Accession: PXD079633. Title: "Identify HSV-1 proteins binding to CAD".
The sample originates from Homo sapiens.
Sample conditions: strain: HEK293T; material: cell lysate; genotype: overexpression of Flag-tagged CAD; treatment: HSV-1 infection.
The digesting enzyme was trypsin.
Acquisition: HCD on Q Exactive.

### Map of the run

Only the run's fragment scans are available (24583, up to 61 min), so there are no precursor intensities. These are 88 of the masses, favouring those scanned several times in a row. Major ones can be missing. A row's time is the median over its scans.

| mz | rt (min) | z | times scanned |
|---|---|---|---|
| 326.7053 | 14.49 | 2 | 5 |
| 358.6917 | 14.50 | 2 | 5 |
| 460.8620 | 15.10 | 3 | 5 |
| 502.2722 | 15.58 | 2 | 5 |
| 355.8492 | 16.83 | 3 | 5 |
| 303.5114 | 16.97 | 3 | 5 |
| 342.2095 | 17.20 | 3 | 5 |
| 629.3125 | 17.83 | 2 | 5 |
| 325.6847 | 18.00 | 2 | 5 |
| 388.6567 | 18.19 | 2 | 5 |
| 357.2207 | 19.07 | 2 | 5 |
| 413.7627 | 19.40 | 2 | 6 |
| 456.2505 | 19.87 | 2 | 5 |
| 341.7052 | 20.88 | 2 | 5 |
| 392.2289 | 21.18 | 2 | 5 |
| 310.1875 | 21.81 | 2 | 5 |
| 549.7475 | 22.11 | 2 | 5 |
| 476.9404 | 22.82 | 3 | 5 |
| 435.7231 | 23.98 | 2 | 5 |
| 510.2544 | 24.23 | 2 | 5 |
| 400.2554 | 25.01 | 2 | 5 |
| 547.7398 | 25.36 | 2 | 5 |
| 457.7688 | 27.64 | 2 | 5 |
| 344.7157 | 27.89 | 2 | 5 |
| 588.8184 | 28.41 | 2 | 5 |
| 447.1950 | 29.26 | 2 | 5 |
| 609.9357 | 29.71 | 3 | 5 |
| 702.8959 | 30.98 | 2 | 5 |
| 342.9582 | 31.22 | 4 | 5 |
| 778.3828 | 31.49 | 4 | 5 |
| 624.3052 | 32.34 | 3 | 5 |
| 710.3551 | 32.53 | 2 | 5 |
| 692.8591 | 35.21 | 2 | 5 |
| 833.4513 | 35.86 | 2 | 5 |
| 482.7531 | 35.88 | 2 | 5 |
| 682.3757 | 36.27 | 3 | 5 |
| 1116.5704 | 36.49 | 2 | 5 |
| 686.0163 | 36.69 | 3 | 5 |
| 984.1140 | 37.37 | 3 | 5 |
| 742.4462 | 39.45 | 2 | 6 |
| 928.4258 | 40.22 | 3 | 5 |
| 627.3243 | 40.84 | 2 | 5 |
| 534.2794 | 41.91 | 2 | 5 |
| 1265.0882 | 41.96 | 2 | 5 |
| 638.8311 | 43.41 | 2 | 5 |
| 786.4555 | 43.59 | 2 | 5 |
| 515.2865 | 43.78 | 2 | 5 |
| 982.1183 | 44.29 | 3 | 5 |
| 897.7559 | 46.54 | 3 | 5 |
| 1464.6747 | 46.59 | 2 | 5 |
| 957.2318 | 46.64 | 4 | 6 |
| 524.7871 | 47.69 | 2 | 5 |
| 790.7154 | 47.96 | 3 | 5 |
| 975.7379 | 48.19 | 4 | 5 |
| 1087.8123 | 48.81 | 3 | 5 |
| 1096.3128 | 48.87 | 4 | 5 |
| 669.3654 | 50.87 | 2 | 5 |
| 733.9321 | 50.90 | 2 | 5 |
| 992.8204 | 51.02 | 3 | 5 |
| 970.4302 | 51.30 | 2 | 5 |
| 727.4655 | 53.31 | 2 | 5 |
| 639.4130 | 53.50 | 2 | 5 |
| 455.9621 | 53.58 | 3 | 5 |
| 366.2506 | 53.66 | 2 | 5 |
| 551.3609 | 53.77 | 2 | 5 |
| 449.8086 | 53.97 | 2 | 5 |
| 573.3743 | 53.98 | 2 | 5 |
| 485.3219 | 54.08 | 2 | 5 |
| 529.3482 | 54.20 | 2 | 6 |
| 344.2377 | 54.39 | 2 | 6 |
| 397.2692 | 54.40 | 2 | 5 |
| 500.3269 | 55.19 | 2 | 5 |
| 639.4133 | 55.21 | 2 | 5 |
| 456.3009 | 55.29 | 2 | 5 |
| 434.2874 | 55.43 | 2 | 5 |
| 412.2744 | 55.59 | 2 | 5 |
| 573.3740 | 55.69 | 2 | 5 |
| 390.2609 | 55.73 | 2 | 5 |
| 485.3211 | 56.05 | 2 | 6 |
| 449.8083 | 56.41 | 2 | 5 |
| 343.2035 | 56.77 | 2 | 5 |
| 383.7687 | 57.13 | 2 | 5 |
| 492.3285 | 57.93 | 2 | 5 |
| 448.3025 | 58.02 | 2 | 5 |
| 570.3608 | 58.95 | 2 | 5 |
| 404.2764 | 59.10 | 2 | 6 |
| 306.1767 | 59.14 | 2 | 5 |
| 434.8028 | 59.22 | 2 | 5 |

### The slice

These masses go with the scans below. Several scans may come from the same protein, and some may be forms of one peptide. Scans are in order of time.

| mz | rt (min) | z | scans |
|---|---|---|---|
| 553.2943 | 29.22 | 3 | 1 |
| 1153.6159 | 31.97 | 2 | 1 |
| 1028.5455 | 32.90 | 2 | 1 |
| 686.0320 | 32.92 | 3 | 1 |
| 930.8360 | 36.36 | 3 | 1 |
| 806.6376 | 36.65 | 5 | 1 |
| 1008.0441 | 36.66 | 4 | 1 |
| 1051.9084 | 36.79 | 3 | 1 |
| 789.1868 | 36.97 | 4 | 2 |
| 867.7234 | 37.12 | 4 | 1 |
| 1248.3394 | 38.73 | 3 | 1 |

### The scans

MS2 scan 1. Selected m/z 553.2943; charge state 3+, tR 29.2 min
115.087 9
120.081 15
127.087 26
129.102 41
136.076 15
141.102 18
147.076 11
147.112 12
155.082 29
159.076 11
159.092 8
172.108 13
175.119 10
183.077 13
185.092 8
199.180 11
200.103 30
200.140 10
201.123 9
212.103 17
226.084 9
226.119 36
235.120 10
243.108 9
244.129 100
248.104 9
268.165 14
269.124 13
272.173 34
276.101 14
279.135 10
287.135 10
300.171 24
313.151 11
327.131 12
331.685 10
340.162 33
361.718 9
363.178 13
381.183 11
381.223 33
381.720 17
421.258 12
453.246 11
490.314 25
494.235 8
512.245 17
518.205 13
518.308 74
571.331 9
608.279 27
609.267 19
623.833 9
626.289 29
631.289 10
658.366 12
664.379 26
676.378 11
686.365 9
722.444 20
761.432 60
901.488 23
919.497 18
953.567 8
Rank 1: QASPQNLGTPGLLHPQ - confident, 99%
From: Multifunctional protein CAD (CAD, P27708)
Marked peaks:
147.076	y1
172.108	a2
183.077	b2-NH3
200.103	b2
226.119	y2-H2O
244.129	y2
268.165	int PGL
269.124	b3-H2O
287.135	b3
313.151	int SPQ
340.162	int PQN
363.178	y3-H2O
381.183	y3
381.223	y7++
421.258	int GLLH
453.246	int PQNL
494.235	b5-H2O
512.245	b5
518.308	int PGLLH
608.279	b6-H2O
609.267	b6-NH3
626.289	b6
664.379	y6
686.365	y13++
761.432	y7
901.488	y9-H2O
919.497	y9

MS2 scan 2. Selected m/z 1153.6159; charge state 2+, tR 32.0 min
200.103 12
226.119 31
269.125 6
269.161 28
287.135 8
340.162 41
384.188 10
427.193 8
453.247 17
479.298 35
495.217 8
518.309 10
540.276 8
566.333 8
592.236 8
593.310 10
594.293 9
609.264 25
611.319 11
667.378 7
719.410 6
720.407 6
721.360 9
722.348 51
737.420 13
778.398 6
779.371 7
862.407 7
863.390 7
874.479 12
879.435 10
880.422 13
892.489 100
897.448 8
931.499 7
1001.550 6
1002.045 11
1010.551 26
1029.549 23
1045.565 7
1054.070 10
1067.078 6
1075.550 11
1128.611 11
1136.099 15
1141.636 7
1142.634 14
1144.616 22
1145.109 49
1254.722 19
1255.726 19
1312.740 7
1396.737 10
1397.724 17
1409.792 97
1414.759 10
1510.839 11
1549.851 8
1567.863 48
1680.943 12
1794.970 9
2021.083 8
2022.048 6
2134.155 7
Against scan 1, this peptide measures about 648.36 Da heavier. Recurring here: that scan's b2 and b3. Shifted by that mass: that scan's y2 to 892.489 (y8 here), y3 to 1029.549 (y9 here), y6 to 1312.740 (y12 here), y7 to 1409.792 (y13 here), y9 to 1567.863 (y15 here).
Rank 1: QASPQNLGTPGLLHPQTSPLLH - confident, 99%
From: Multifunctional protein CAD (CAD, P27708)
Marked peaks:
200.103	b2
226.119	int PQ
269.125	b3-H2O
269.161	y2
287.135	b3
340.162	int PQN
384.188	b4
427.193	int SPQN
453.247	int PQNL
479.298	y4
495.217	b5-NH3
518.309	int PGLLH
566.333	y5
609.264	b6-NH3
611.319	int PQNLGT
667.378	y6
721.360	b7-H2O
722.348	b7-NH3
779.371	b8-NH3
874.479	y8-H2O
879.435	b9-H2O
880.422	b9-NH3
892.489	y8
897.448	b9
1001.550	y19-H2O++
1002.045	y19-NH3++
1010.551	y19++
1029.549	y9
1045.565	y20-NH3++
1054.070	y20++
1067.078	b21-H2O++
1142.634	y10
1144.616	precursor-H2O++
1145.109	precursor-NH3++
1255.726	y11
1312.740	y12
1396.737	b14-H2O
1397.724	b14-NH3
1409.792	y13
1510.839	y14
1549.851	y15-H2O
1567.863	y15
1680.943	y16

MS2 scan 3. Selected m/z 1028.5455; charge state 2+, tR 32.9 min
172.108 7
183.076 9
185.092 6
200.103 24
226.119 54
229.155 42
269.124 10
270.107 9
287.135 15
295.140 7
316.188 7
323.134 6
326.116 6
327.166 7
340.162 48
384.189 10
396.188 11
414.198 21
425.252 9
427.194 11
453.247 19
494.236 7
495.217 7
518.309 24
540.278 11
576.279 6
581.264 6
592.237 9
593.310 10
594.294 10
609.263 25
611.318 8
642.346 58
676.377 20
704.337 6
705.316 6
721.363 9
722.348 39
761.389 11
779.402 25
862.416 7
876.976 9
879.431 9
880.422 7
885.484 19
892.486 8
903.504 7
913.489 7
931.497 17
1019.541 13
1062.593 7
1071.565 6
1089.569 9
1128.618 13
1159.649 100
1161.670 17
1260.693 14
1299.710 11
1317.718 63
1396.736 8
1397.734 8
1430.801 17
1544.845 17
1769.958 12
Relative to scan 2, the neutral mass is about 250.14 Da lighter. Recurring here: scan 2's b2, b3 and b4. Moved by the same mass: that scan's y4 to 229.155 (y2 here), y5 to 316.188 (y3 here), y8 to 642.346 (y6 here), y9 to 779.402 (y7 here), y10 to 892.486 (y8 here).
Rank 1: QASPQNLGTPGLLHPQTSPL - confident, 99%
From: Multifunctional protein CAD (CAD, P27708)
Marked peaks:
172.108	a2
183.076	b2-NH3
185.092	int SP
200.103	b2
226.119	int PQ
229.155	y2
269.124	b3-H2O
270.107	b3-NH3
287.135	b3
316.188	y3
327.166	int PQT
340.162	int PQN
384.189	b4
414.198	int PQTS
427.194	int SPQN
453.247	int PQNL
494.236	b5-H2O
495.217	b5-NH3
518.309	int PGLLH
609.263	b6-NH3
611.318	int PQNLGT
642.346	y6
721.363	b7-H2O
722.348	b7-NH3
761.389	y7-H2O
779.402	y7
876.976	y17-NH3++
879.431	b9-H2O
880.422	b9-NH3
885.484	y17++
892.486	y8
1019.541	precursor-H2O++
1062.593	y10
1159.649	y11
1260.693	y12
1299.710	y13-H2O
1317.718	y13
1396.736	b14-H2O
1397.734	b14-H2O M+1
1430.801	y14
1544.845	y15
1769.958	y17

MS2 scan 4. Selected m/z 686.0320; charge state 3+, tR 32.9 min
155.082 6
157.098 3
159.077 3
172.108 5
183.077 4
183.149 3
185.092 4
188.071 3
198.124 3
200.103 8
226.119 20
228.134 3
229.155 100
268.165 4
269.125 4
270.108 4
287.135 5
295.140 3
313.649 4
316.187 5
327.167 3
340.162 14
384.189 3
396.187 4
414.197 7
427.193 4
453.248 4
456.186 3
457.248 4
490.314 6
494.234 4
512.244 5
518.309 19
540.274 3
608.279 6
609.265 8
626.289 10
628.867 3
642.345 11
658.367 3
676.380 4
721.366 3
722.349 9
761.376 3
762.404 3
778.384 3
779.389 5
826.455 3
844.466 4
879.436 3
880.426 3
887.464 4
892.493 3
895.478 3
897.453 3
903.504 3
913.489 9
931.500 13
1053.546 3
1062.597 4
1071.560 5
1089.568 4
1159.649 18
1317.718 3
The same neutral mass as scan 3, at another charge and at about the same time. Shared peaks include that scan's b4, y2, y3, y6, y8, y10, y11 and y13.
Rank 1: QASPQNLGTPGLLHPQTSPL - confident, 99%
From: Multifunctional protein CAD (CAD, P27708)
Marked peaks:
155.082	int PG
157.098	int SP-CO
159.077	int AS
172.108	a2
183.077	b2-NH3
185.092	int SP
198.124	int PQ-CO
200.103	b2
226.119	int PQ
228.134	int NL
229.155	y2
268.165	int PGL
269.125	b3-H2O
270.108	b3-NH3
287.135	b3
316.187	y3
327.167	int PQT
340.162	int PQN
384.189	b4
414.197	int PQTS
427.193	int SPQN
453.248	int PQNL
494.234	b5-H2O
512.244	b5
518.309	int PGLLH
608.279	b6-H2O
609.265	b6-NH3
626.289	b6
642.345	y6
721.366	b7-H2O
722.349	b7-NH3
778.384	b8-H2O
879.436	b9-H2O
880.426	b9-NH3
892.493	y8
897.453	b9
1062.597	y10
1159.649	y11
1317.718	y13

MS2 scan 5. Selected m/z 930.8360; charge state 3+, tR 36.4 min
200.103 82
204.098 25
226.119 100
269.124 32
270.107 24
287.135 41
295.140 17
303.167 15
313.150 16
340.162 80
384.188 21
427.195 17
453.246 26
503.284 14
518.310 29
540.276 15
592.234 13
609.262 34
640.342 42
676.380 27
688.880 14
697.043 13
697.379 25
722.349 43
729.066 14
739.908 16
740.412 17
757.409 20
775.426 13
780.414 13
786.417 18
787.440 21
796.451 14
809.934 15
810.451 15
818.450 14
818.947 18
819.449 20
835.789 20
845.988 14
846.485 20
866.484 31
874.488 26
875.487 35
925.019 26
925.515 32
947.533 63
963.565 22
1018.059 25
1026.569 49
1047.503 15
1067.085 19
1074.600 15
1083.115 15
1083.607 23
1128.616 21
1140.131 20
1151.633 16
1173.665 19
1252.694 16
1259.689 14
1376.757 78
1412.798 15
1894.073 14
Against scan 2, this peptide measures about 484.27 Da heavier. Shared peaks include that scan's b2, b3 and b4. Moved by the same mass, divided by the ion's charge: that scan's y4 to 963.565 (y9 here), y8 to 1376.757 (y13 here), y13 to 1894.073 (y18 here), y19++ to 1252.694 (y24++ here).
Rank 1: QASPQNLGTPGLLHPQTSPLLHSLVGQ - confident, 99%
From: Multifunctional protein CAD (CAD, P27708)
Marked peaks:
200.103	b2
204.098	y2
226.119	int PQ
269.124	b3-H2O
270.107	b3-NH3
287.135	b3
295.140	int SPQ-H2O
303.167	y3
313.150	int SPQ
340.162	int PQN
384.188	b4
427.195	int SPQN
453.246	int PQNL
503.284	y5
518.310	int PGLLH
609.262	b6-NH3
640.342	y6
688.880	y13++
722.349	b7-NH3
757.409	y14++
947.533	y18++
963.565	y9
1018.059	y20-NH3++
1026.569	y20++
1067.085	b21-H2O++
1074.600	y21-NH3++
1083.115	y21++
1083.607	y21++ M+1
1140.131	y22++
1252.694	y24++
1376.757	y13
1894.073	y18

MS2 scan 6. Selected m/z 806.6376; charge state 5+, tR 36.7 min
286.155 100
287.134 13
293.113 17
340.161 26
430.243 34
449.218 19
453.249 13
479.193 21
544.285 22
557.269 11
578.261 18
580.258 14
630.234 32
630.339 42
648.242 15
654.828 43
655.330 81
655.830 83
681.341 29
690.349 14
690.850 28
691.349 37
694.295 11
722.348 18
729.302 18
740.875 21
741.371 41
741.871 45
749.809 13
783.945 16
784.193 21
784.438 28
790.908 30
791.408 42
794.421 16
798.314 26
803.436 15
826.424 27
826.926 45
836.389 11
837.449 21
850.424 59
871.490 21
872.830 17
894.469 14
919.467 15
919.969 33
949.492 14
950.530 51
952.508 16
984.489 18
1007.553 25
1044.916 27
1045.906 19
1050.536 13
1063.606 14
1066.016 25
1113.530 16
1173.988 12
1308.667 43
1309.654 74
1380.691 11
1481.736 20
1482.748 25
Rank 1: QASPQNLGTPGLLHPQTSPLLHSLVGQH[Carbamidomethyl]ILSVQQFTK - doubtful, 15%; or QASPQNLGTPGLLHPQTSPLLH[Carbamidomethyl]SLVGQHILSVQQFTK - doubtful, 5%; or QASPQNLGTPGLLH[Carbamidomethyl]PQTSPLLHSLVGQHILSVQQFTK - doubtful, 5%
From: Multifunctional protein CAD (CAD, P27708), if the peptide is right
Marked peaks, taking the likeliest candidate:
287.134	b3
722.348	b7-NH3
837.449	y7
871.490	y15++
950.530	y8
1044.916	y28+++
1063.606	y9

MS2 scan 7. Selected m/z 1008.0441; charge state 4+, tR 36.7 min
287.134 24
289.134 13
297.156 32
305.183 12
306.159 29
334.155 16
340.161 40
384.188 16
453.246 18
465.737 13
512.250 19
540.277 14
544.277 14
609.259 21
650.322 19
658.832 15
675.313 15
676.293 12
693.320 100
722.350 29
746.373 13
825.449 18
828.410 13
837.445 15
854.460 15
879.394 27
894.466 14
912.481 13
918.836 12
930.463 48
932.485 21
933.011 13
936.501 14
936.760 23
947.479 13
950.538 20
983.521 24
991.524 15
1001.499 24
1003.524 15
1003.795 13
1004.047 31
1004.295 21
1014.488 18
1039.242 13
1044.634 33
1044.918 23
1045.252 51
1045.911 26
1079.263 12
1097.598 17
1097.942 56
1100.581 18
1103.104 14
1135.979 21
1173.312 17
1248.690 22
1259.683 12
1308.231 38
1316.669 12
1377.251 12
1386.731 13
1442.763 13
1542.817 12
Rank 1: QASPQNLGTPGLLHPQTSPLLHSLVGQH[Carbamidomethyl]ILSVQQFTK - doubtful, 25%; or QASPQNLGTPGLLHPQTSPLLHSLVGQHILSVQQFTK[Carbamidomethyl] - doubtful, 5%
From: Multifunctional protein CAD (CAD, P27708), if the peptide is right
Marked peaks, taking the likeliest candidate:
287.134	b3
340.161	int PQN
384.188	b4
453.246	int PQNL
512.250	b5
609.259	b6-NH3
722.350	b7-NH3
837.445	y7
950.538	y8
1003.795	precursor-NH3++++
1004.047	precursor-NH3++++ M+1
1004.295	precursor-NH3++++ M+2
1044.918	y28+++
1045.252	y28+++ M+1
1097.598	y30+++
1097.942	y30+++ M+1
1173.312	y32+++
1259.683	y22++
1308.231	y23++
1386.731	b27++
1442.763	y12

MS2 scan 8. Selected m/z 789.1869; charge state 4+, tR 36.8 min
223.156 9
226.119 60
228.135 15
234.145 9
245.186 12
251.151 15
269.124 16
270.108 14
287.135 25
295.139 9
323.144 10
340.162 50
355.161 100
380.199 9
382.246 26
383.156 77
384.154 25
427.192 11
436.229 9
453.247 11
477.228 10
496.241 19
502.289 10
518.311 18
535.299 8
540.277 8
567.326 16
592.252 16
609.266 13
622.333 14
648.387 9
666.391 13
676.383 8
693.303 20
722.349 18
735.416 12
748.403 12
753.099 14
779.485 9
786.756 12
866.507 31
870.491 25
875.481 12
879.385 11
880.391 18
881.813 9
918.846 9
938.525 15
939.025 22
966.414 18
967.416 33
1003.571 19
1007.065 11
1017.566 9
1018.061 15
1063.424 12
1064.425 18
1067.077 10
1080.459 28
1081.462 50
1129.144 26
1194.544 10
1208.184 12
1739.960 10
Against scan 5, this peptide measures about 363.23 Da heavier. Recurring here: that scan's b3. Moved by the same mass: that scan's y2 to 567.326 (y5 here), y3 to 666.391 (y6 here), y5 to 866.507 (y8 here), y6 to 1003.571 (y9 here), y13 to 1739.960 (y16 here).
Rank 1: QASPQNLGTPGLLHPQTSPLLHSLVGQHIL - fairly confident, 90%
From: Multifunctional protein CAD (CAD, P27708)
Marked peaks:
245.186	y2
269.124	b3-H2O
270.108	b3-NH3
287.135	b3
323.144	int GQH
340.162	int PQN
382.246	y3
427.192	int SPQN
436.229	int GQHI
453.247	int PQNL
502.289	y9++
518.311	int PGLLH
567.326	y5
609.266	b6-NH3
666.391	y6
722.349	b7-NH3
753.099	y21+++
779.485	y7
866.507	y8
870.491	y16++
939.025	y17++
1003.571	y9
1067.077	b21-H2O++
1129.144	y21++
1208.184	y23++
1739.960	y16

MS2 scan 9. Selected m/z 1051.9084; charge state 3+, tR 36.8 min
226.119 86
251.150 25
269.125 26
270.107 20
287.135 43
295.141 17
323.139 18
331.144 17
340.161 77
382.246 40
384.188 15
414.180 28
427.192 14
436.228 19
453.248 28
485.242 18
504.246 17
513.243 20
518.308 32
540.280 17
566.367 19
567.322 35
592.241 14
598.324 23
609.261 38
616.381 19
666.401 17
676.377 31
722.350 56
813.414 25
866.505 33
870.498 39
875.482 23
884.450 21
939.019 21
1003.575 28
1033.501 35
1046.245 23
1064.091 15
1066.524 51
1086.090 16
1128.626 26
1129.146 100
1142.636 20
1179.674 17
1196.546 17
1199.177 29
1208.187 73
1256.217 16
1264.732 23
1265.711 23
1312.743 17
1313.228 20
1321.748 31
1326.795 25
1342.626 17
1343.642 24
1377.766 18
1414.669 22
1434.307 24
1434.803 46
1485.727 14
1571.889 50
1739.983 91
Same neutral mass as scan 8, in a different charge state and at about the same time. Recurring here: that scan's y6, y8, y9, y16, y16++, y17++, y21++ and y23++.
Rank 1: QASPQNLGTPGLLHPQTSPLLHSLVGQHIL - confident, 99%
From: Multifunctional protein CAD (CAD, P27708)
Marked peaks:
226.119	int PQ
251.150	int LH
269.125	b3-H2O
270.107	b3-NH3
287.135	b3
340.161	int PQN
382.246	y3
384.188	b4
427.192	int SPQN
453.248	int PQNL
518.308	int PGLLH
567.322	y5
609.261	b6-NH3
666.401	y6
722.350	b7-NH3
866.505	y8
870.498	y16++
939.019	y17++
1003.575	y9
1033.501	b11-H2O
1046.245	precursor-NH3+++
1129.146	y21++
1179.674	y22++
1199.177	y23-H2O++
1208.187	y23++
1256.217	y24-NH3++
1264.732	y24++
1312.743	y25-H2O++
1313.228	y25-NH3++
1321.748	y25++
1326.795	y12
1434.307	y27++
1434.803	y27++ M+1
1739.983	y16

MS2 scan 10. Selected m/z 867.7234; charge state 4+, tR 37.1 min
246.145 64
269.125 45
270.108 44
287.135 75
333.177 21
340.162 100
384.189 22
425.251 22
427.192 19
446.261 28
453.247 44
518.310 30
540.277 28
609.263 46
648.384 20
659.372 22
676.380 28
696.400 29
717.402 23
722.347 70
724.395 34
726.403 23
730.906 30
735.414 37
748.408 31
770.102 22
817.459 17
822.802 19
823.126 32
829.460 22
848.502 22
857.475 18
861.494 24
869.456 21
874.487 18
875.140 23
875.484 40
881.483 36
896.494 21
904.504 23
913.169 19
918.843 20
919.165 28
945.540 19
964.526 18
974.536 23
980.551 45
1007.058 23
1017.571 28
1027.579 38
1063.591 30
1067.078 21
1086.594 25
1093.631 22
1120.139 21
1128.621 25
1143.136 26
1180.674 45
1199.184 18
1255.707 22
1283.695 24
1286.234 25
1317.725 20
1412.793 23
Against scan 8, this peptide measures about 314.15 Da heavier. Shared peaks include scan 8's b3. Moved by the same mass: that scan's y3 to 696.400 (y6 here), y5 to 881.483 (y8 here), y6 to 980.551 (y9 here), y7 to 1093.631 (y10 here), y8 to 1180.674 (y11 here).
Rank 1: QASPQNLGTPGLLHPQTSPLLHSLVGQHILSVQ - fairly confident, 90%
From: Multifunctional protein CAD (CAD, P27708)
Marked peaks:
246.145	y2
269.125	b3-H2O
270.108	b3-NH3
287.135	b3
333.177	y3
340.162	int PQN
384.189	b4
427.192	int SPQN
446.261	y4
453.247	int PQNL
518.310	int PGLLH
609.263	b6-NH3
659.372	y12++
696.400	y6
722.347	b7-NH3
881.483	y8
980.551	y9
1027.579	y19++
1067.078	b21-H2O++
1093.631	y10
1180.674	y11
1286.234	y24++
1317.725	y12
1412.793	y13-H2O

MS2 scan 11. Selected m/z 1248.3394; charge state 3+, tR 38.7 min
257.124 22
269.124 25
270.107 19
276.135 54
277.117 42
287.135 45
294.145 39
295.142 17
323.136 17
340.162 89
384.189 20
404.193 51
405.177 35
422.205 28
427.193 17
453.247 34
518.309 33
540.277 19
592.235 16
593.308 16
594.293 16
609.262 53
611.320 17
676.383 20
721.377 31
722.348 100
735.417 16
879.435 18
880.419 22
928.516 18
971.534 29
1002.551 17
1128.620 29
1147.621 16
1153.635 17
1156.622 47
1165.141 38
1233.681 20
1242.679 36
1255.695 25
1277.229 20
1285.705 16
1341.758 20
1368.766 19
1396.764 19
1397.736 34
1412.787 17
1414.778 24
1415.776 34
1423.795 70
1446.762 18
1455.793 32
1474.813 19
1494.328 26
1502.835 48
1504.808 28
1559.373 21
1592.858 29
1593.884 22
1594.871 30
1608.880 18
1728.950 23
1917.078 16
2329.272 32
Against scan 10, the neutral mass is about 275.13 Da heavier. The peaks in common include that scan's b3 and b4. Shifted by that mass: that scan's y6 to 971.534 (y8 here), y8 to 1156.622 (y10 here), y9 to 1255.695 (y11 here), y10 to 1368.766 (y12 here), y11 to 1455.793 (y13 here).
Rank 1: QASPQNLGTPGLLHPQTSPLLHSLVGQHILSVQQF - fairly confident, 90%
From: Multifunctional protein CAD (CAD, P27708)
Marked peaks:
257.124	int QQ
269.124	b3-H2O
270.107	b3-NH3
276.135	y2-H2O
277.117	y2-NH3
287.135	b3
294.145	y2
340.162	int PQN
384.189	b4
404.193	y3-H2O
405.177	y3-NH3
422.205	y3
427.193	int SPQN
453.247	int PQNL
518.309	int PGLLH
609.262	b6-NH3
611.320	int PQNLGT
676.383	y12-NH3++
722.348	b7-NH3
879.435	b9-H2O
880.419	b9-NH3
971.534	y8
1156.622	y10
1165.141	y21++
1233.681	y22++
1242.679	precursor-NH3+++
1255.695	y11
1285.705	b25-NH3++
1368.766	y12
1397.736	b14-NH3
1414.778	y26-H2O++
1423.795	y26++
1446.762	b28-NH3++
1455.793	y13
1494.328	y28-NH3++
1502.835	y28++
1559.373	y29++
1592.858	y14
1728.950	y32++
2329.272	y21

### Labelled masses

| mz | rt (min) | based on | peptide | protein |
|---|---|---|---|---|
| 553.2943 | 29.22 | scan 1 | QASPQNLGTPGLLHPQ | CAD |
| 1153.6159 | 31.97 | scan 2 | QASPQNLGTPGLLHPQTSPLLH | CAD |
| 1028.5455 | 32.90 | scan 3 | QASPQNLGTPGLLHPQTSPL | CAD |
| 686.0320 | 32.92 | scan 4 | QASPQNLGTPGLLHPQTSPL | CAD |
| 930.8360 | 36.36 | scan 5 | QASPQNLGTPGLLHPQTSPLLHSLVGQ | CAD |
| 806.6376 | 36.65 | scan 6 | QASPQNLGTPGLLHPQTSPLLHSLVGQH[Carbamidomethyl]ILSVQQFTK (only a guess) | CAD, if the peptide is right |
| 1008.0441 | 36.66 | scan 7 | QASPQNLGTPGLLHPQTSPLLHSLVGQH[Carbamidomethyl]ILSVQQFTK (only a guess) | CAD, if the peptide is right |
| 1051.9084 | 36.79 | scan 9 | QASPQNLGTPGLLHPQTSPLLHSLVGQHIL | CAD |
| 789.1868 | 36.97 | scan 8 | QASPQNLGTPGLLHPQTSPLLHSLVGQHIL | CAD |
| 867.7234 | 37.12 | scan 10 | QASPQNLGTPGLLHPQTSPLLHSLVGQHILSVQ | CAD |
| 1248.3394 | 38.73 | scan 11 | QASPQNLGTPGLLHPQTSPLLHSLVGQHILSVQQF | CAD |

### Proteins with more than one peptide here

- Scans 1, 2, 3, 4, 5, 8, 9, 10 and 11: 7 peptides of Multifunctional protein CAD (CAD, P27708). These scans cover residues 1898-1932 of its 2225 residues. Scans 6 and 7 may belong here too.